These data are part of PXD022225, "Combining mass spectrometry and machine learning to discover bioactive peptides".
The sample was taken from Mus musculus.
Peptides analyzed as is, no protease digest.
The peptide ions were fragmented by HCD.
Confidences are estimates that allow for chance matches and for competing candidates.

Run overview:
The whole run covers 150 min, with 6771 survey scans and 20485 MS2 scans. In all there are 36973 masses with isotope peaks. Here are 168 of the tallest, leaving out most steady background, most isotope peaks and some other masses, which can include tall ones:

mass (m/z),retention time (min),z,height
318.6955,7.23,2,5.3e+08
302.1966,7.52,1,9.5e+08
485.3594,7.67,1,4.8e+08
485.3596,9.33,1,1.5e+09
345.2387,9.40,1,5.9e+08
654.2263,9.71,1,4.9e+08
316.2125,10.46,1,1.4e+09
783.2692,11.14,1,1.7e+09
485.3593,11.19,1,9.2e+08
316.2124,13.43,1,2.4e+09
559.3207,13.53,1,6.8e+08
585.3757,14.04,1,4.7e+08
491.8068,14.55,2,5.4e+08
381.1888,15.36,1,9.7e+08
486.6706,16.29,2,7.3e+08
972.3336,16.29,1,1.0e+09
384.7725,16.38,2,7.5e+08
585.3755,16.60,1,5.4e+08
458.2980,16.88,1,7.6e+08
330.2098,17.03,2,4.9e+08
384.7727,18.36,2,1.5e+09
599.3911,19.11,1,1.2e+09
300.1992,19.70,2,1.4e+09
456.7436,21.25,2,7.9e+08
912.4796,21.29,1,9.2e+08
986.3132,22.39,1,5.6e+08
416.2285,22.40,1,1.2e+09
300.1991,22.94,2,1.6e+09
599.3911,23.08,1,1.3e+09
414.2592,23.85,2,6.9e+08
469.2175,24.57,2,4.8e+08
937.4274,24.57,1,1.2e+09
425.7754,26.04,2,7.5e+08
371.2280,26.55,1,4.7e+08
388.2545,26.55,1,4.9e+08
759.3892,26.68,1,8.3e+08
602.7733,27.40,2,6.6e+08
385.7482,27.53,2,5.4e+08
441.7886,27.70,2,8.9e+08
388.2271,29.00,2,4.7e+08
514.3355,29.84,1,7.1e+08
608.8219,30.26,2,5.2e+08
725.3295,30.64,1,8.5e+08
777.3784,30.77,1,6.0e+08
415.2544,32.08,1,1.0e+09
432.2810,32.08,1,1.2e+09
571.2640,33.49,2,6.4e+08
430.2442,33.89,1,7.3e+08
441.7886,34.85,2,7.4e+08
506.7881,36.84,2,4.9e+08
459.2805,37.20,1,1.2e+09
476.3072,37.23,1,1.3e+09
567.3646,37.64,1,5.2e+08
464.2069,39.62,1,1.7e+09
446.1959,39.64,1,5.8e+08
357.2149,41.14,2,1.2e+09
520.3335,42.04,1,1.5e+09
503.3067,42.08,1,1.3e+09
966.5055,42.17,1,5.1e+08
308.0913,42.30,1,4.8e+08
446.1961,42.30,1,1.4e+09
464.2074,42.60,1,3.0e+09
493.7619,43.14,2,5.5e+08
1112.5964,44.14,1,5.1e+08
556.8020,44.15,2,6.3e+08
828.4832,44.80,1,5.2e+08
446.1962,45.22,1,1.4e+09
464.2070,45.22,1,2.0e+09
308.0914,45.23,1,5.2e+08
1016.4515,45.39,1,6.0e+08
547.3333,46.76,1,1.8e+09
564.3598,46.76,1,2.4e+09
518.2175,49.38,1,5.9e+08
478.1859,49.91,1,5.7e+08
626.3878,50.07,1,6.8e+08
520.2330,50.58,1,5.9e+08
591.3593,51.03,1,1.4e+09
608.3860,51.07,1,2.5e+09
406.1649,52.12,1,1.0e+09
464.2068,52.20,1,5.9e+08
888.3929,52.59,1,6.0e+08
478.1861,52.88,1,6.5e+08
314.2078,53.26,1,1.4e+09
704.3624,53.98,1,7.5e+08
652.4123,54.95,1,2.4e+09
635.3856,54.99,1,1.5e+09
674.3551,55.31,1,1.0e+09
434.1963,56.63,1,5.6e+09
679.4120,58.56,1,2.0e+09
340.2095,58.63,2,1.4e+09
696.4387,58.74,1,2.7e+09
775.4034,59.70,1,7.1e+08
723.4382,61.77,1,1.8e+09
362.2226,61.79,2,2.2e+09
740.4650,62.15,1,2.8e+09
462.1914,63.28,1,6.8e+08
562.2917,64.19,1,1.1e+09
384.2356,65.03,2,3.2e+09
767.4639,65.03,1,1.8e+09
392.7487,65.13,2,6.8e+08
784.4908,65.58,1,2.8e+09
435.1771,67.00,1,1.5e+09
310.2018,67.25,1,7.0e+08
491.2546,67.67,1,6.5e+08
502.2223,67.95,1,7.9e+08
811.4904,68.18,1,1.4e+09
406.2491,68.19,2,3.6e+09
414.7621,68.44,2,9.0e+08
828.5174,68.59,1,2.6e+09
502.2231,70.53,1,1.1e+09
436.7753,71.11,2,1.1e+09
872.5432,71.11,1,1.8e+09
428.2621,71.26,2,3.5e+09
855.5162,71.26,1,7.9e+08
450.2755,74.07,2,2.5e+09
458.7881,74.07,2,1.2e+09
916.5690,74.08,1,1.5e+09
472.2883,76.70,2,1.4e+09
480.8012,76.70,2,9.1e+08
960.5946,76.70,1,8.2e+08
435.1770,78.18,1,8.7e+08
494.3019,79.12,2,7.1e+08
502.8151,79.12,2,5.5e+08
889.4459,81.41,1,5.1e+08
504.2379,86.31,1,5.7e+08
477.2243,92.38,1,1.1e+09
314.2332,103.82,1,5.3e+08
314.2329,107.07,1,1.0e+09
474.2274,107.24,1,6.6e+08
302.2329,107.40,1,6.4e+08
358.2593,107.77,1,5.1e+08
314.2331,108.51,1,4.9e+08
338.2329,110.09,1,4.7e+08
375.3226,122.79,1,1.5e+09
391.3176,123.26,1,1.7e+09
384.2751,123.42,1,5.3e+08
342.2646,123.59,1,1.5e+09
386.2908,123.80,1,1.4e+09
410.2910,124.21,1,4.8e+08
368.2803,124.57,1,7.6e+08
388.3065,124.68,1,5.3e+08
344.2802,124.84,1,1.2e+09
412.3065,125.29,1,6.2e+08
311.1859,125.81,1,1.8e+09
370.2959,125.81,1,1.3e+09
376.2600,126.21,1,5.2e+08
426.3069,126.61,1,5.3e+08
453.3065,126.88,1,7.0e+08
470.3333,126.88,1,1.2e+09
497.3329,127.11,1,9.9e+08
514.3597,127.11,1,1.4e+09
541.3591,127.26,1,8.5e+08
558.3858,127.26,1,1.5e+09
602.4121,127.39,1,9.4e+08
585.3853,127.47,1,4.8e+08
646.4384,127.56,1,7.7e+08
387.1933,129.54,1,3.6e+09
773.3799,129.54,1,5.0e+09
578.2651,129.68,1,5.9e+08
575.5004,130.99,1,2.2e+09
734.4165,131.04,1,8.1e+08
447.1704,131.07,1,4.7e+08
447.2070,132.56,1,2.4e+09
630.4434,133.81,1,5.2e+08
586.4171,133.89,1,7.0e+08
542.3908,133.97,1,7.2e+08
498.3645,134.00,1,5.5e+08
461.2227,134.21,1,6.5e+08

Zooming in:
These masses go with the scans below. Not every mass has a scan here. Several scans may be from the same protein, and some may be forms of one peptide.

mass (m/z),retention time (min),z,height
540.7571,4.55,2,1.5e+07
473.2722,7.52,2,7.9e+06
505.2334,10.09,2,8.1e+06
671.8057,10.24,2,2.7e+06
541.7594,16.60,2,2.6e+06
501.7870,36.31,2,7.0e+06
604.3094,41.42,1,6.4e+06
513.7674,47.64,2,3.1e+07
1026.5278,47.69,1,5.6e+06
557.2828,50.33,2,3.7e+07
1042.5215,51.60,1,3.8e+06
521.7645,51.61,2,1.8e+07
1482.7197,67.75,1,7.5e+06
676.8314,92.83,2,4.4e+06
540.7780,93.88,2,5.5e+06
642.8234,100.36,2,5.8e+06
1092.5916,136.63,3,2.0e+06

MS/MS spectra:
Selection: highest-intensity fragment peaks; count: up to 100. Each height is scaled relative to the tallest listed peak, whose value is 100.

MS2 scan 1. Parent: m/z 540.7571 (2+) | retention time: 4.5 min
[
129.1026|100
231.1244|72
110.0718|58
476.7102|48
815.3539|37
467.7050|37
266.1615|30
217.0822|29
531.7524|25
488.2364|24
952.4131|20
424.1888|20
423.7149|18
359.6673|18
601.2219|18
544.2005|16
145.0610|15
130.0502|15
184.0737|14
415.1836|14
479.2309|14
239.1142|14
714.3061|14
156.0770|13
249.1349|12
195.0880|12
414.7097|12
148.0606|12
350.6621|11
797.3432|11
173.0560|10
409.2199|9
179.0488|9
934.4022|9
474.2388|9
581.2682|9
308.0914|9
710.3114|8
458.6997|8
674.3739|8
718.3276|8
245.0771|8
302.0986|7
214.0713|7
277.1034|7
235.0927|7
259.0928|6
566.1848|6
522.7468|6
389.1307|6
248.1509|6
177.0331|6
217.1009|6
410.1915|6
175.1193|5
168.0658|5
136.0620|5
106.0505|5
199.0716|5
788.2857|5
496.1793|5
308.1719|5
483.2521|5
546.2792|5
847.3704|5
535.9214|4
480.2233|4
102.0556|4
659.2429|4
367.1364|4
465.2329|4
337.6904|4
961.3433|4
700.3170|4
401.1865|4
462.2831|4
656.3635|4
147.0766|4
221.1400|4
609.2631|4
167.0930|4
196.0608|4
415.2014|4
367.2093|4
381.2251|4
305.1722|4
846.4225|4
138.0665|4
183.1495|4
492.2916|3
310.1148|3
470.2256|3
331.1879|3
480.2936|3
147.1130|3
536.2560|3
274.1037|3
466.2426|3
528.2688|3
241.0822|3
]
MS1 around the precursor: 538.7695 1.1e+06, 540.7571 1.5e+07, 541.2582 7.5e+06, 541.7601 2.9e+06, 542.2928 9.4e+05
Proposed peptides:
1) KHTLGHGDES: 99%
Source protein: Ferritin heavy chain (Fth1, P09528)
Matched peaks: 102.06: immonium E | 106.05: y1 | 110.07: immonium H | 145.06: internal-GD-CO | 167.09: internal-GH-CO | 173.06: internal-GD | 195.09: internal-GH | 217.08: y2-H2O | 235.09: y2 | 239.11: internal-HT | 245.08: internal-DE | 248.15: b2-H2O | 249.13: b2-NH3 | 266.16: b2 | 302.10: internal-GDE | 308.17: internal-LGH | 310.11: internal-HGD | 337.69: b6++ | 367.14: internal-GHGD | 367.21: b3 | 389.13: y4-H2O | 409.22: internal-HTLG | 414.71: b8-H2O++ | 415.20: b8-NH3++ | 423.71: b8++ | 462.28: b4-H2O | 467.71: y9-H2O++ | 476.71: y9++ | 479.23: b9-H2O++ | 480.29: b4 | 488.24: b9++ | 531.75: precursor-H2O++ | 544.20: y5 | 601.22: y6 | 656.36: b6-H2O | 674.37: b6 | 714.31: y7 | 797.34: y8-H2O | 815.35: y8 | 846.42: b8 | 934.40: y9-H2O | 952.41: y9

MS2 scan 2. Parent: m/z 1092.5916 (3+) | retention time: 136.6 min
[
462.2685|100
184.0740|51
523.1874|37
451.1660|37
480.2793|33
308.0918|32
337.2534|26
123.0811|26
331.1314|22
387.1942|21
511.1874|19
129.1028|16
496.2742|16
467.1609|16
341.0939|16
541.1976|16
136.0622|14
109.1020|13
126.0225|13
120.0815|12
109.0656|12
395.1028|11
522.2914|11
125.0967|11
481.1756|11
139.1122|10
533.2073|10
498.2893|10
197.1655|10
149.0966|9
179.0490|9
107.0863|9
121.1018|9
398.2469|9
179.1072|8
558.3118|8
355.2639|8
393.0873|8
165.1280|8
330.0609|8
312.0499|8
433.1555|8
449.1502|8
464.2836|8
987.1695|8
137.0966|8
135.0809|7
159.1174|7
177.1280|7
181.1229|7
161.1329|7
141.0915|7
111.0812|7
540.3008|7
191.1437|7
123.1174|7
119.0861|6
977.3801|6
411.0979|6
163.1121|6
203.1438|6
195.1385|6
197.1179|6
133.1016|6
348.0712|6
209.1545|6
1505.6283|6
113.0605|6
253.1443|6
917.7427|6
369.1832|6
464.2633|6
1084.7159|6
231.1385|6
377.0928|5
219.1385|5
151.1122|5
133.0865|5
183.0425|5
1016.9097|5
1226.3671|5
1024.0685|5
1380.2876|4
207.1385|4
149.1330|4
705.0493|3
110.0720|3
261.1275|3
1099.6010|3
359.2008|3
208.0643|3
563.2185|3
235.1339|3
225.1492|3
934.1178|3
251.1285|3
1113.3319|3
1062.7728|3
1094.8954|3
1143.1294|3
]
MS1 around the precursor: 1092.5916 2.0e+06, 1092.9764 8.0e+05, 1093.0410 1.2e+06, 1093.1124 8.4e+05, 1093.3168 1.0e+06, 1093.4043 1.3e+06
Proposed peptides: none found

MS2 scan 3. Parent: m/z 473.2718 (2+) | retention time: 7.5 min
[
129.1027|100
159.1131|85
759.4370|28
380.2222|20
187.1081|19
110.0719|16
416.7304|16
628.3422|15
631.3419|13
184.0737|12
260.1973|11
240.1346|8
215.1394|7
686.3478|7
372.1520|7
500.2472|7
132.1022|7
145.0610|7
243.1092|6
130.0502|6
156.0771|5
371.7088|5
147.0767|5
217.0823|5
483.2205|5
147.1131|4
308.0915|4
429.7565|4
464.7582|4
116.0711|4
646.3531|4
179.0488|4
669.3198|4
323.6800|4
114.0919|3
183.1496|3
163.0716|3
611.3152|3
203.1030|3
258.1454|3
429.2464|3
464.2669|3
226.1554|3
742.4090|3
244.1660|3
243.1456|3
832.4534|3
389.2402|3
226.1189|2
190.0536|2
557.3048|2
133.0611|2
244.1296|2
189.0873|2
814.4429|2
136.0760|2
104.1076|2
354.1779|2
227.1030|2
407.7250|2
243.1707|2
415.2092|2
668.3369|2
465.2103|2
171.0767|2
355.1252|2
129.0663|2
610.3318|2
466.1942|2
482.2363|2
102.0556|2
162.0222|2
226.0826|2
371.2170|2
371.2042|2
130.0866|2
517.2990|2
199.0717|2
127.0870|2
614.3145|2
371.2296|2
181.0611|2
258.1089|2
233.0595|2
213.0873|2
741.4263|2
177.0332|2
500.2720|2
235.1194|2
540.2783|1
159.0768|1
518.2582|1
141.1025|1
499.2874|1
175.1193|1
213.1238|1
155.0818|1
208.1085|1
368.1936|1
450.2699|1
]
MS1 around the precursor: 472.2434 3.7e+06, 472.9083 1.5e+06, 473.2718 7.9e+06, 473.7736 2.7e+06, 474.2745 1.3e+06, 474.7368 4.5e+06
Proposed peptides:
1) SVKNQEKI: 99%
Source protein: Methyltransferase hypoxia inducible domain containing 1 (Methig1, Q76I26)
Matched peaks: 102.06: immonium E | 114.09: y1-H2O | 132.10: y1 | 159.11: a2 | 187.11: b2 | 240.13: internal-EK-H2O | 243.11: internal-NQ | 243.15: internal-KN | 243.17: y2-NH3 | 258.11: internal-QE | 258.15: internal-EK | 260.20: y2 | 371.20: internal-KNQ | 371.22: y6-H2O++ | 371.23: y3-H2O | 371.71: y6-NH3++ | 372.15: internal-NQE | 380.22: y6++ | 389.24: y3 | 407.73: b7++ | 429.25: b4 | 429.76: y7++ | 464.27: precursor-H2O++ | 464.76: precursor-NH3++ | 499.29: y4-H2O | 500.25: internal-KNQE | 500.27: y4-NH3 | 517.30: y4 | 540.28: b5-NH3 | 557.30: b5 | 614.31: y5-NH3 | 631.34: y5 | 668.34: b6-H2O | 669.32: b6-NH3 | 686.35: b6 | 741.43: y6-H2O | 742.41: y6-NH3 | 759.44: y6 | 814.44: b7

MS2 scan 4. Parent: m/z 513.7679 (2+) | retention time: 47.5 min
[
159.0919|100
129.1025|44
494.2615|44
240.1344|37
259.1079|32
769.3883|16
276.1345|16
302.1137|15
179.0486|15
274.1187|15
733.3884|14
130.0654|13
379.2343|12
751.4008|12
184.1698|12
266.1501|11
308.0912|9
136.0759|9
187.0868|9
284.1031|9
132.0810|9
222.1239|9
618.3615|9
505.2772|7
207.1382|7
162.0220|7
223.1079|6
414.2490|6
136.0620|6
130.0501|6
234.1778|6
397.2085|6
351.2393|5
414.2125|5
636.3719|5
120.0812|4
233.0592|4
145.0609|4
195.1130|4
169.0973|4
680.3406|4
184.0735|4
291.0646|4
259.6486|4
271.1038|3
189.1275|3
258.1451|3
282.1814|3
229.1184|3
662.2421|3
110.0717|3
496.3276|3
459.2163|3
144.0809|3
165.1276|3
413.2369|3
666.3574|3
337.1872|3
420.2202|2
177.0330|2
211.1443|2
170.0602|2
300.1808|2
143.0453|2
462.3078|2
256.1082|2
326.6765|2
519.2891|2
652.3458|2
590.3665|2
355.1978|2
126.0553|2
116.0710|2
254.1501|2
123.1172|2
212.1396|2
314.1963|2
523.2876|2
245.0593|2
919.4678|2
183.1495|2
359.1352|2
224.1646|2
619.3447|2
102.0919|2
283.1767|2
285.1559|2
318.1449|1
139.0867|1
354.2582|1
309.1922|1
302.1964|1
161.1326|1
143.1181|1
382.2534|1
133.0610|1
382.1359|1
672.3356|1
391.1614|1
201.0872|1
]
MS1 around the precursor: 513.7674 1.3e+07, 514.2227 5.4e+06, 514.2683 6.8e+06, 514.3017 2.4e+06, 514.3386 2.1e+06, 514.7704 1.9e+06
Proposed peptides:
1) EKPPAIDWA: 99%
Source protein: ATP synthase peripheral stalk subunit d, mitochondrial (Atp5pd, Q9DCX2)
Matched peaks: 159.09: immonium W | 240.13: b2-H2O | 258.15: b2 | 266.15: internal-PPA | 276.13: y2 | 282.18: internal-PAI | 337.19: b3-H2O | 355.20: b3 | 379.23: internal-PPAI | 391.16: y3 | 397.21: internal-PAID | 494.26: internal-PPAID | 505.28: b5-H2O | 523.29: b5 | 618.36: b6-H2O | 619.34: b6-NH3 | 636.37: b6 | 672.34: y6 | 680.34: internal-PPAIDW | 733.39: b7-H2O | 751.40: b7 | 769.39: y7 | 919.47: b8-H2O

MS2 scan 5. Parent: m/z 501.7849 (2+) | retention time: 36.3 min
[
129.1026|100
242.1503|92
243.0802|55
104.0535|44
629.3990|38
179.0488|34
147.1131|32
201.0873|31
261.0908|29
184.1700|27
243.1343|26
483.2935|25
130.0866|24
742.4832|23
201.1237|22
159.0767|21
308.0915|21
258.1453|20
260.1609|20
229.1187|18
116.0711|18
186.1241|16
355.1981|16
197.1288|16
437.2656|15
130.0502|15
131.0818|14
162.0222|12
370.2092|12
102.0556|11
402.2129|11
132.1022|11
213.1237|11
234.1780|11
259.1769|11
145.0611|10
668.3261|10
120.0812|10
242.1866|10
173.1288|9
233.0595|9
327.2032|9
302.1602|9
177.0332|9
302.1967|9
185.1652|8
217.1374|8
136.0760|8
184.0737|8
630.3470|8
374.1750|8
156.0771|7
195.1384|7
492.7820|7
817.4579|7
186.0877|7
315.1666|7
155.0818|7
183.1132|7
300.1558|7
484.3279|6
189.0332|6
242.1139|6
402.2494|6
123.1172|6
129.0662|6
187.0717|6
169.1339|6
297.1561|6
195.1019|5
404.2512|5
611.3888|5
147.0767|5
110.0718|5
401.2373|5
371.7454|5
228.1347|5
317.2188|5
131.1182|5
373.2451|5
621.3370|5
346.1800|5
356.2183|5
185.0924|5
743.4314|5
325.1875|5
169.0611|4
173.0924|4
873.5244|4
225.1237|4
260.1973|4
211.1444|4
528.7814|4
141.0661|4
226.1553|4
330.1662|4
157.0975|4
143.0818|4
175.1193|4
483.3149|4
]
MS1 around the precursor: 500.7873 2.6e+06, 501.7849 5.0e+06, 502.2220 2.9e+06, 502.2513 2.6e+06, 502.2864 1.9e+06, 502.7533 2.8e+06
Proposed peptides:
1) [+42.0106]-SMLKPSGLK: 95%
Source protein: CAP-Gly domain-containing linker protein 1 (Clip1, Q922J3)
Matched peaks: 102.06: a1 | 104.05: immonium M | 129.10: y1-H2O | 130.05: b1 | 130.09: y1-NH3 | 147.11: y1 | 242.11: internal-PSG | 242.15: y5-H2O++ | 242.19: y2-H2O | 243.08: b2-H2O | 258.15: internal-SGL | 260.20: y2 | 261.09: b2 | 317.22: y3 | 346.18: a3 | 355.20: internal-PSGL | 370.21: internal-KPSG | 371.75: y7++ | 374.18: b3 | 404.25: y4 | 437.27: y8++ | 483.29: y5-H2O | 492.78: precursor-H2O++ | 611.39: y6-H2O | 629.40: y6 | 742.48: y7 | 873.52: y8

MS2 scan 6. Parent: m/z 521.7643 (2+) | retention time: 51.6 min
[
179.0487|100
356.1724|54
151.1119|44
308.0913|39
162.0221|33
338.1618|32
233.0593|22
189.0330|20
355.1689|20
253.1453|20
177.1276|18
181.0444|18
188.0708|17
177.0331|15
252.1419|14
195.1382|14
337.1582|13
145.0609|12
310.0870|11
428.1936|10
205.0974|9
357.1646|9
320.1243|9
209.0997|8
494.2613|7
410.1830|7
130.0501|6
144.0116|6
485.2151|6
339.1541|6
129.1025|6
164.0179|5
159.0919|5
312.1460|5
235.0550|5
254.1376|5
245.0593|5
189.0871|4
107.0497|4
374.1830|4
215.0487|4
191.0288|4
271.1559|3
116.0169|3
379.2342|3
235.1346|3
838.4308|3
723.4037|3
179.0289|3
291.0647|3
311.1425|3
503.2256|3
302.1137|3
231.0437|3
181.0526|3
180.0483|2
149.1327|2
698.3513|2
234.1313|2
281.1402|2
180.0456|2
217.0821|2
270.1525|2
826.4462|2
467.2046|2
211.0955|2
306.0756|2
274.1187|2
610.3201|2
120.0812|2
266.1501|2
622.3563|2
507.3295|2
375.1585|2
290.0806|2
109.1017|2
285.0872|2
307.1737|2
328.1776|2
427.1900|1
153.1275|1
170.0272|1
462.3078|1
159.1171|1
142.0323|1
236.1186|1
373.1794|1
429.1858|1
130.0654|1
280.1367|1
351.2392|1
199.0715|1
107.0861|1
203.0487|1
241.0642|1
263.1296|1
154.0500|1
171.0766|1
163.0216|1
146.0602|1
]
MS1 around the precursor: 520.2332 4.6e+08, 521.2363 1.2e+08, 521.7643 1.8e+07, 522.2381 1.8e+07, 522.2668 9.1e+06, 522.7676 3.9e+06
Proposed peptides:
1) SEKPPAIDW: 90%
Source protein: ATP synthase peripheral stalk subunit d, mitochondrial (Atp5pd, Q9DCX2)
Matched peaks: 159.09: immonium W | 189.09: a2 | 199.07: b2-H2O | 205.10: y1 | 217.08: b2 | 302.11: y2-H2O | 320.12: y2 | 610.32: b6 | 698.35: y6 | 723.40: b7 | 826.45: y7 | 838.43: b8

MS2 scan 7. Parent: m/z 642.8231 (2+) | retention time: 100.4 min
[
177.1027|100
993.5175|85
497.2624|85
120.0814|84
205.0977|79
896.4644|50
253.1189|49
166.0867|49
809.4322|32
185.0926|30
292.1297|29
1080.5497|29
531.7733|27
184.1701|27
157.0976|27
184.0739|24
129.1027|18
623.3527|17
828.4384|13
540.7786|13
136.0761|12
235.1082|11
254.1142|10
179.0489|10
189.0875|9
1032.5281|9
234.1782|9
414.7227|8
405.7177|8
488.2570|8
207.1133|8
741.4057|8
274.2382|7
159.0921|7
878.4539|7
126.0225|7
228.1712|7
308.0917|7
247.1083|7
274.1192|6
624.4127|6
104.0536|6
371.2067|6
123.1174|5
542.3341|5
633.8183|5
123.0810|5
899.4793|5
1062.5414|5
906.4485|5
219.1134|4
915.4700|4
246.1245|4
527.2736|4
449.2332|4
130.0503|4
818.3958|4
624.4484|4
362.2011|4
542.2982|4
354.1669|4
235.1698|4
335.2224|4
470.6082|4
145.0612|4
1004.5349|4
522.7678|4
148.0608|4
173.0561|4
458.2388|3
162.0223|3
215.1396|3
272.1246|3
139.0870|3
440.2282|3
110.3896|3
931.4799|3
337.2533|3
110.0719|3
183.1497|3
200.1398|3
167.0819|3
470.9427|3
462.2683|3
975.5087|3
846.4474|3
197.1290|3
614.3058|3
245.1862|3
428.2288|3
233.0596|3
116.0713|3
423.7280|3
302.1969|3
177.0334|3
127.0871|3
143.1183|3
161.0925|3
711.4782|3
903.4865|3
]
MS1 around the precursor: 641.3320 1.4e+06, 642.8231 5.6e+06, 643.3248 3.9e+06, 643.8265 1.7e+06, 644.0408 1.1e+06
Proposed peptides:
1) GFSPSWRLTSF: 99%
Source protein: Selenide, water dikinase 2 (Sephs2, P97364)
Matched peaks: 120.08: immonium F | 157.10: internal-SP-CO | 159.09: immonium W | 161.09: internal-TS-CO | 166.09: y1 | 167.08: internal-SP-H2O | 177.10: a2 | 185.09: internal-SP | 189.09: internal-TS | 197.13: internal-LT-H2O | 205.10: b2 | 215.14: internal-LT | 235.11: y2-H2O | 253.12: y2 | 254.11: internal-SPS-H2O | 272.12: internal-SPS | 274.12: b3-H2O | 292.13: b3 | 354.17: y3 | 488.26: y8-H2O++ | 497.26: y8++ | 527.27: internal-PSWR | 531.77: y9-H2O++ | 540.78: y9++ | 623.35: y5 | 633.82: precursor-H2O++ | 741.41: internal-PSWRLT | 809.43: y6 | 818.40: b7 | 878.45: y7-H2O | 896.46: y7 | 903.49: a8 | 931.48: b8 | 975.51: y8-H2O | 993.52: y8 | 1004.53: a9 | 1032.53: b9 | 1062.54: y9-H2O | 1080.55: y9

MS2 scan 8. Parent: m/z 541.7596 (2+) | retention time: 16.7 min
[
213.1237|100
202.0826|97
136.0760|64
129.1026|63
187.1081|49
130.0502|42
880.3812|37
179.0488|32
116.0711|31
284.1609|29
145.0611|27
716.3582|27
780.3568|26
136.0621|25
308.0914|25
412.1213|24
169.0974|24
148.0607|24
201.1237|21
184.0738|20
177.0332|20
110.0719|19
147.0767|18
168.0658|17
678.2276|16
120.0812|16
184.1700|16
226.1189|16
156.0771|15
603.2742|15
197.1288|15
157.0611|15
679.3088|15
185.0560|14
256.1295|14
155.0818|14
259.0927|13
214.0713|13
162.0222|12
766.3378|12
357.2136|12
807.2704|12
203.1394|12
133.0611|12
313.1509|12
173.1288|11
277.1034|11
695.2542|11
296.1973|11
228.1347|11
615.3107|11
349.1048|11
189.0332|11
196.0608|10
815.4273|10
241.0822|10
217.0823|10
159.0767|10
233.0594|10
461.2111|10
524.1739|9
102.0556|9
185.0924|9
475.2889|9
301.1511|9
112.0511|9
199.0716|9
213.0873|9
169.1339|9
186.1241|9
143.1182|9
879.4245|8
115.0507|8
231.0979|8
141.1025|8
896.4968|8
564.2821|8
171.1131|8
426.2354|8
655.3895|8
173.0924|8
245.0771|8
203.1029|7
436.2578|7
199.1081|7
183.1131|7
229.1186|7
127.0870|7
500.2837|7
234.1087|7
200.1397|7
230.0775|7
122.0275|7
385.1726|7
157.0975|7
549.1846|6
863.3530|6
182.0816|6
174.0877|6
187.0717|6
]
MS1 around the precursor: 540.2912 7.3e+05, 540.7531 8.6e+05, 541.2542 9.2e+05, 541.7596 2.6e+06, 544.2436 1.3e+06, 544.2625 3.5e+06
Proposed peptides: unknown

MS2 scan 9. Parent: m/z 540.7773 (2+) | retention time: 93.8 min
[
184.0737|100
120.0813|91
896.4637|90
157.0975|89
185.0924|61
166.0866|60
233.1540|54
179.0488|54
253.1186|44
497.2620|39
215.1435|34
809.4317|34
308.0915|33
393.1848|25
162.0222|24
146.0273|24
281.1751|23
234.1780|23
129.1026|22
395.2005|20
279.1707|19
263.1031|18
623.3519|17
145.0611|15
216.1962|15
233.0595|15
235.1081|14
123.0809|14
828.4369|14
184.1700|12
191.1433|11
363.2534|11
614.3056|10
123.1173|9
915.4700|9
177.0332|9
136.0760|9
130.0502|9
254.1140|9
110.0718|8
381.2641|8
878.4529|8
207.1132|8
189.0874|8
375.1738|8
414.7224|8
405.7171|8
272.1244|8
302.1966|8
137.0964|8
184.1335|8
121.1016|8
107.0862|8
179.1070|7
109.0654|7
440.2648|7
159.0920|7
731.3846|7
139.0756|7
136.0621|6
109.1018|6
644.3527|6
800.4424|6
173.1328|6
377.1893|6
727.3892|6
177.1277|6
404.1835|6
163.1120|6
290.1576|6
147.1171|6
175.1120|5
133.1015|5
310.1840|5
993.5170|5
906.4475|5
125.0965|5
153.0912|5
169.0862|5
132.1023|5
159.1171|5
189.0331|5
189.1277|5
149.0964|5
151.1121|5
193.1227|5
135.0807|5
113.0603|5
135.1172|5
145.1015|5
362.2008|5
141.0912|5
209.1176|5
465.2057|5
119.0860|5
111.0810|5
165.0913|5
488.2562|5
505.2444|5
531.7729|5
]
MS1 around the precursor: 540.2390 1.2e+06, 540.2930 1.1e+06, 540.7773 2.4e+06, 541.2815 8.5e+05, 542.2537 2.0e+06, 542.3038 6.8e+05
Against scan 7, the neutral mass is about 204.09 Da lighter. Shared peaks include that scan's y1, y2, y5, y6, y7, y8 and y8++. Shifted by that mass: scan 7's b7 to 614.31 (b5 here), b8 to 727.39 (b6 here), b9 to 828.44 (b7 here).
Proposed peptides:
1) SPSWRLTSF: 99%
Source protein: Selenide, water dikinase 2 (Sephs2, P97364)
Matched peaks: 120.08: immonium F | 157.10: a2 | 159.09: immonium W | 166.09: y1 | 185.09: b2 | 189.09: internal-TS | 235.11: y2-H2O | 253.12: y2 | 254.11: b3-H2O | 272.12: b3 | 405.72: b7-H2O++ | 414.72: b7++ | 488.26: y8-H2O++ | 497.26: y8++ | 531.77: precursor-H2O++ | 614.31: b5 | 623.35: y5 | 727.39: b6 | 800.44: a7 | 809.43: y6 | 828.44: b7 | 878.45: y7-H2O | 896.46: y7 | 915.47: b8 | 993.52: y8

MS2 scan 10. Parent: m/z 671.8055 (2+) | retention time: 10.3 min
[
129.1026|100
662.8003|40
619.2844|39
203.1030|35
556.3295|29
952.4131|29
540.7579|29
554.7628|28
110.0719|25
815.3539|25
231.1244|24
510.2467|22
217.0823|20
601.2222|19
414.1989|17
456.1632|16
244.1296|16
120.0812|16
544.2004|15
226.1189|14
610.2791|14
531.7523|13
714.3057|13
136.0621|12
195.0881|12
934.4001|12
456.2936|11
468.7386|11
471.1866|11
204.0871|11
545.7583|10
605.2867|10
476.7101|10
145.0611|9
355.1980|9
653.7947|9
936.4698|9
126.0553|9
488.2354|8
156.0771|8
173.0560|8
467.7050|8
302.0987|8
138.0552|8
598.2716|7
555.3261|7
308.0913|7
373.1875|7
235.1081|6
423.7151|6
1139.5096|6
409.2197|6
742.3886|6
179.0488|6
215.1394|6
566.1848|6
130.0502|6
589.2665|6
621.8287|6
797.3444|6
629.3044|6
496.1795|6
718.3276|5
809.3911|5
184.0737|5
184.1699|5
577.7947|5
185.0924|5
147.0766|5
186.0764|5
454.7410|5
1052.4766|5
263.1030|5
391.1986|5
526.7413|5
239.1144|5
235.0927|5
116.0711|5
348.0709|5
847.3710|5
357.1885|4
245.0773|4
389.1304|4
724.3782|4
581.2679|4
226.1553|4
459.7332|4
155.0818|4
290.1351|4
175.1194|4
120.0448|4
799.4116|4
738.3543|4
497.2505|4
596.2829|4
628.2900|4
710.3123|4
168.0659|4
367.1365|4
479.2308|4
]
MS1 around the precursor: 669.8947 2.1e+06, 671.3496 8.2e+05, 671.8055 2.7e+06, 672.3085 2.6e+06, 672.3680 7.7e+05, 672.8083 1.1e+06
Against scan 1, this peptide measures about 262.10 Da heavier. Shared peaks include that scan's y2, y5, y6, y7, y8, y9 and y9++. Shifted by that mass, divided by the ion's charge: scan 1's b3 to 629.30 (b5 here), b4 to 742.39 (b6 here), b6 to 936.47 (b8 here), b6++ to 468.74 (b8++ here), b8++ to 554.76 (b10++ here).
Proposed peptides:
1) FDKHTLGHGDES: 99%
Source protein: Ferritin heavy chain (Fth1, P09528)
Matched peaks: 110.07: immonium H | 120.08: immonium F | 145.06: internal-GD-CO | 173.06: internal-GD | 195.09: internal-GH | 215.14: internal-TL | 217.08: y2-H2O | 235.09: y2 | 235.11: a2 | 239.11: internal-HT | 244.13: internal-DK | 245.08: internal-DE | 263.10: b2 | 302.10: internal-GDE | 367.14: internal-GHGD | 373.19: b3-H2O | 389.13: y4-H2O | 391.20: b3 | 409.22: internal-HTLG | 459.73: b8-H2O++ | 467.71: y9-H2O++ | 468.74: b8++ | 476.71: y9++ | 497.25: b9++ | 510.25: b4-H2O | 531.75: y10-H2O++ | 540.76: y10++ | 544.20: y5 | 545.76: b10-H2O++ | 554.76: b10++ | 589.27: y11-H2O++ | 598.27: y11++ | 601.22: y6 | 610.28: b11-H2O++ | 619.28: b11++ | 629.30: b5 | 662.80: precursor-H2O++ | 714.31: y7 | 724.38: b6-H2O | 742.39: b6 | 797.34: y8-H2O | 799.41: b7 | 815.35: y8 | 934.40: y9-H2O | 936.47: b8 | 952.41: y9

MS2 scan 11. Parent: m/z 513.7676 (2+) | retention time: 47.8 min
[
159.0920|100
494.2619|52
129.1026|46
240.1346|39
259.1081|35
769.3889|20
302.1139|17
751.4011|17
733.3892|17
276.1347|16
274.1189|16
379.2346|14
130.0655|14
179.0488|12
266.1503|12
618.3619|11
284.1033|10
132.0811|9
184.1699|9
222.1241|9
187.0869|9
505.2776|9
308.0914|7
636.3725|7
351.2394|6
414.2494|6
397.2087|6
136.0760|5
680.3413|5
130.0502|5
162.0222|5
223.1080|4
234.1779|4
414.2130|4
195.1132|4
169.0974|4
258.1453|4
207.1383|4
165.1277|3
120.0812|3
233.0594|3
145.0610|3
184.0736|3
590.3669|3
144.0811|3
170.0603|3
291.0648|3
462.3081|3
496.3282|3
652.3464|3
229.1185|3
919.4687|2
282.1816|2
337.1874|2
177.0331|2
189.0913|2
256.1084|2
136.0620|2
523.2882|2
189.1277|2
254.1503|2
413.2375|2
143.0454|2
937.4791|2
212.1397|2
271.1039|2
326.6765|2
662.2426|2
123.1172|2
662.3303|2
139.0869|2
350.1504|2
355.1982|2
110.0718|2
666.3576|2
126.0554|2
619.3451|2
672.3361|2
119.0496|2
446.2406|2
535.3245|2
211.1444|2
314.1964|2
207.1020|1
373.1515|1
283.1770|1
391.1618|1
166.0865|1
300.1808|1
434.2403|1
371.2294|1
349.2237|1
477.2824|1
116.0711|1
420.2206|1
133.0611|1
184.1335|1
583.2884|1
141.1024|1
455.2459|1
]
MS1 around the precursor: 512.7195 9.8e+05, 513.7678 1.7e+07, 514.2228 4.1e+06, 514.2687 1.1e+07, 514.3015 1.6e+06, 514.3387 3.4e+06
The same precursor as scan 4 and at about the same time. The peaks in common include that scan's b3, b5, b6, b7, y2, y3, y6 and y7.
Proposed peptides:
1) EKPPAIDWA: 99%
Source protein: ATP synthase peripheral stalk subunit d, mitochondrial (Atp5pd, Q9DCX2)
Matched peaks: 159.09: immonium W | 240.13: b2-H2O | 258.15: b2 | 266.15: internal-PPA | 276.13: y2 | 282.18: internal-PAI | 337.19: b3-H2O | 355.20: b3 | 373.15: y3-H2O | 379.23: internal-PPAI | 391.16: y3 | 397.21: internal-PAID | 434.24: b4-H2O | 494.26: internal-PPAID | 505.28: b5-H2O | 523.29: b5 | 583.29: internal-PAIDW | 618.36: b6-H2O | 619.35: b6-NH3 | 636.37: b6 | 672.34: y6 | 680.34: internal-PPAIDW | 733.39: b7-H2O | 751.40: b7 | 769.39: y7 | 919.47: b8-H2O | 937.48: b8

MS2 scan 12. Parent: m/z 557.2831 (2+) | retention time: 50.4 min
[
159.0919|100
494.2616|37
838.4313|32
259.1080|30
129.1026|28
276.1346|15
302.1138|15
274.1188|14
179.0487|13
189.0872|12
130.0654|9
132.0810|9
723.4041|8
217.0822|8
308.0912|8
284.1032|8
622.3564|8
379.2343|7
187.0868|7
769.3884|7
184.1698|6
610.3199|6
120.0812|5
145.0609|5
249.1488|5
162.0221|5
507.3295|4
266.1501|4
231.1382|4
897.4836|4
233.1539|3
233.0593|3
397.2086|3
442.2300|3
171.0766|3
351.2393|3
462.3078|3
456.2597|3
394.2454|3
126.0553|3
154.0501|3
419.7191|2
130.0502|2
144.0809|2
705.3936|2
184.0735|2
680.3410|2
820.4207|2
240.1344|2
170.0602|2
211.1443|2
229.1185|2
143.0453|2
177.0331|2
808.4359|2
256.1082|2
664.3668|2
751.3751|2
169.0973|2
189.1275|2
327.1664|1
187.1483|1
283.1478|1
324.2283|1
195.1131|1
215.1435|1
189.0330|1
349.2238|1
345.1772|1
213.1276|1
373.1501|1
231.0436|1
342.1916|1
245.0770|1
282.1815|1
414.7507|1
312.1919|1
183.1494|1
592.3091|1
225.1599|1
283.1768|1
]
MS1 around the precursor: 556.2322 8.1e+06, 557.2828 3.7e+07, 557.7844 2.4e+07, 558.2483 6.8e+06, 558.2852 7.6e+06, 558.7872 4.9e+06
Against scan 6, the neutral mass is about 71.04 Da heavier. The peaks in common include that scan's b2, b6, b7 and b8. Moved by the same mass: that scan's y1 to 276.13 (y2 here), y6 to 769.39 (y7 here), y7 to 897.48 (y8 here).
Proposed peptides:
1) SEKPPAIDWA: 99%
Source protein: ATP synthase peripheral stalk subunit d, mitochondrial (Atp5pd, Q9DCX2)
Matched peaks: 159.09: immonium W | 169.10: internal-PA | 189.09: a2 | 195.11: internal-PP | 217.08: b2 | 229.12: internal-ID | 266.15: internal-PPA | 274.12: internal-DW-CO | 276.13: y2 | 282.18: internal-PAI | 302.11: internal-DW | 327.17: b3-H2O | 345.18: b3 | 373.15: y3-H2O | 379.23: internal-PPAI | 394.25: internal-KPPA | 397.21: internal-PAID | 419.72: b8++ | 442.23: b4 | 494.26: internal-PPAID | 592.31: b6-H2O | 610.32: b6 | 680.34: internal-PPAIDW | 705.39: b7-H2O | 723.40: b7 | 751.38: y7-H2O | 769.39: y7 | 820.42: b8-H2O | 838.43: b8 | 897.48: y8

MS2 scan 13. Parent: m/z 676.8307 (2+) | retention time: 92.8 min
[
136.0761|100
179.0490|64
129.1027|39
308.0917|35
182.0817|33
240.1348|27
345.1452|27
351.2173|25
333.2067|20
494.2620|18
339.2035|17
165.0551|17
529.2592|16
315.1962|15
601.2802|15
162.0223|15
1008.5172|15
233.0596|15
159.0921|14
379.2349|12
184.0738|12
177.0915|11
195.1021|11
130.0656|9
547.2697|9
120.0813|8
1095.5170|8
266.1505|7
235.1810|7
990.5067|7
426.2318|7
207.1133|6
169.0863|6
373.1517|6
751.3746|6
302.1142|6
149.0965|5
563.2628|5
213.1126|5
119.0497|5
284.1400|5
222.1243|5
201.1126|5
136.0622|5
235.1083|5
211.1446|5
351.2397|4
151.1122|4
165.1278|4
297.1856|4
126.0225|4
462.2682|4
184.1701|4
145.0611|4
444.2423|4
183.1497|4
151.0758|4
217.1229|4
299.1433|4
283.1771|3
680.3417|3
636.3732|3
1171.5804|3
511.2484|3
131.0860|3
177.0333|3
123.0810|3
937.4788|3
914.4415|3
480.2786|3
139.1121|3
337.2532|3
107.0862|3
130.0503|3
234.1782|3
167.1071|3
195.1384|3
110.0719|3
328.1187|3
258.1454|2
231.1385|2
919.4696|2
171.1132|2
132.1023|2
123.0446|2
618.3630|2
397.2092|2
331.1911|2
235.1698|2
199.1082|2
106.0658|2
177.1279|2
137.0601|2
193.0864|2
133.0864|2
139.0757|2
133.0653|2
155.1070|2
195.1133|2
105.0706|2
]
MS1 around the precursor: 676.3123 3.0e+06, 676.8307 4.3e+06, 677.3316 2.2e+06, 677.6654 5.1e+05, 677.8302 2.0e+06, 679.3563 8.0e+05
Compared with scan 4, this peptide measures about 326.13 Da heavier. Recurring here: that scan's b2 and b6. Moved by the same mass: scan 4's y7 to 1095.52 (y9 here).
Proposed peptides:
1) EKPPAIDWAYY: 99%
Source protein: ATP synthase peripheral stalk subunit d, mitochondrial (Atp5pd, Q9DCX2)
Matched peaks: 136.08: immonium Y | 159.09: immonium W | 182.08: y1 | 240.13: b2-H2O | 258.15: b2 | 266.15: internal-PPA | 345.15: y2 | 373.15: internal-DWA | 379.23: internal-PPAI | 397.21: internal-PAID | 494.26: internal-PPAID | 618.36: b6-H2O | 636.37: b6 | 680.34: internal-PPAIDW | 919.47: b8-H2O | 937.48: b8 | 990.51: b9-H2O | 1008.52: b9 | 1095.52: y9 | 1171.58: b10

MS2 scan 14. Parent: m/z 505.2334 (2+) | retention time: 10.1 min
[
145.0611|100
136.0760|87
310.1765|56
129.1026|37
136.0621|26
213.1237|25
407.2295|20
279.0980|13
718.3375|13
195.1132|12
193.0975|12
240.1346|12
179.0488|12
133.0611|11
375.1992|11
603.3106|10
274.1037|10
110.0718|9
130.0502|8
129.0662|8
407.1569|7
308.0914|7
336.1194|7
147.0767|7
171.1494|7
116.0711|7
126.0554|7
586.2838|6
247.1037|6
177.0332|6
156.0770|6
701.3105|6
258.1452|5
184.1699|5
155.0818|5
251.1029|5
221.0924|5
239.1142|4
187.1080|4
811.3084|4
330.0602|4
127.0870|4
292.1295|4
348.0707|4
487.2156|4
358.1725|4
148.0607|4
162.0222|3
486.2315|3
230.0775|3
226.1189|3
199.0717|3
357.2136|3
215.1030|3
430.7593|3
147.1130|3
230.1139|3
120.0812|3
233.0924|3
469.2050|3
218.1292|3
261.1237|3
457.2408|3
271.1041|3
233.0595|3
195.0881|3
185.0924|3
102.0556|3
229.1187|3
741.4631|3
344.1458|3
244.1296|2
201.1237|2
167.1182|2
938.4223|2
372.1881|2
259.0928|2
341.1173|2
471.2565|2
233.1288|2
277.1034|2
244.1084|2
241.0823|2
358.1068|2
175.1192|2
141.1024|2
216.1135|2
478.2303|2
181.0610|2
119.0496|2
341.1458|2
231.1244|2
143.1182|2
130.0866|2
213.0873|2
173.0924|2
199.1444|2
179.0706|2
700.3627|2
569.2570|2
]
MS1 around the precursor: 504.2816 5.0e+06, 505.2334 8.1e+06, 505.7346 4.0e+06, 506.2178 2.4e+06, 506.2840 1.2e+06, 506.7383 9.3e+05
Proposed peptides:
1) AGYDVEKNN: 99%
Source protein: Histone H1.4 (H1-4, P43274) (or a close relative)
Matched peaks: 102.06: immonium E | 129.07: b2 | 133.06: y1 | 136.08: immonium Y | 230.08: y2-NH3 | 244.11: y4-NH3++ | 247.10: y2 | 292.13: b3 | 336.12: internal-GYD | 344.15: internal-DVE | 357.21: internal-VEK | 358.17: y3-NH3 | 372.19: internal-EKN | 375.20: y3 | 407.16: b4 | 471.26: internal-VEKN | 486.23: y4-H2O | 487.22: y4-NH3 | 586.28: y5-NH3 | 603.31: y5 | 701.31: y6-NH3 | 718.34: y6 | 938.42: y8

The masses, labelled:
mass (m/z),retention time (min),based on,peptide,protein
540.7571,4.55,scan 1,KHTLGHGDES,Fth1
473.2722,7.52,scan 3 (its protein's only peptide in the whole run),SVKNQEKI,Methig1 (rests on one peptide)
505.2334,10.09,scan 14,AGYDVEKNN,H1-4 (or a close relative)
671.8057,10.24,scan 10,FDKHTLGHGDES,Fth1
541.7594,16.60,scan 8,not assigned,-
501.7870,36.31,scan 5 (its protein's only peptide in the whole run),[+42.0106]-SMLKPSGLK,Clip1 (rests on one peptide)
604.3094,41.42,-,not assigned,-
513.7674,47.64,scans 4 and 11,EKPPAIDWA,Atp5pd
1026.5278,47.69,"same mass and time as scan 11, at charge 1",EKPPAIDWA,Atp5pd
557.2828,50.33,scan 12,SEKPPAIDWA,Atp5pd
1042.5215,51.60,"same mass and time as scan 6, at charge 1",SEKPPAIDW,Atp5pd
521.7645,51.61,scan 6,SEKPPAIDW,Atp5pd
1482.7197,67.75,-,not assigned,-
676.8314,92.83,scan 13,EKPPAIDWAYY,Atp5pd
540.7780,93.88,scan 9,SPSWRLTSF,Sephs2
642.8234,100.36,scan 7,GFSPSWRLTSF,Sephs2
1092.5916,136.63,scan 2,not assigned,-

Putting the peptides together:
- Scans 1 and 10: 2 peptides of Ferritin heavy chain (Fth1, P09528). These scans cover residues 171-182 of its 182 residues.
- Scans 4, 6, 11, 12 and 13: 4 peptides of ATP synthase peripheral stalk subunit d, mitochondrial (Atp5pd, Q9DCX2). These scans cover residues 46-57 of its 161 residues.
- Scans 7 and 9: 2 peptides of Selenide, water dikinase 2 (Sephs2, P97364). These scans cover residues 47-57 of its 452 residues.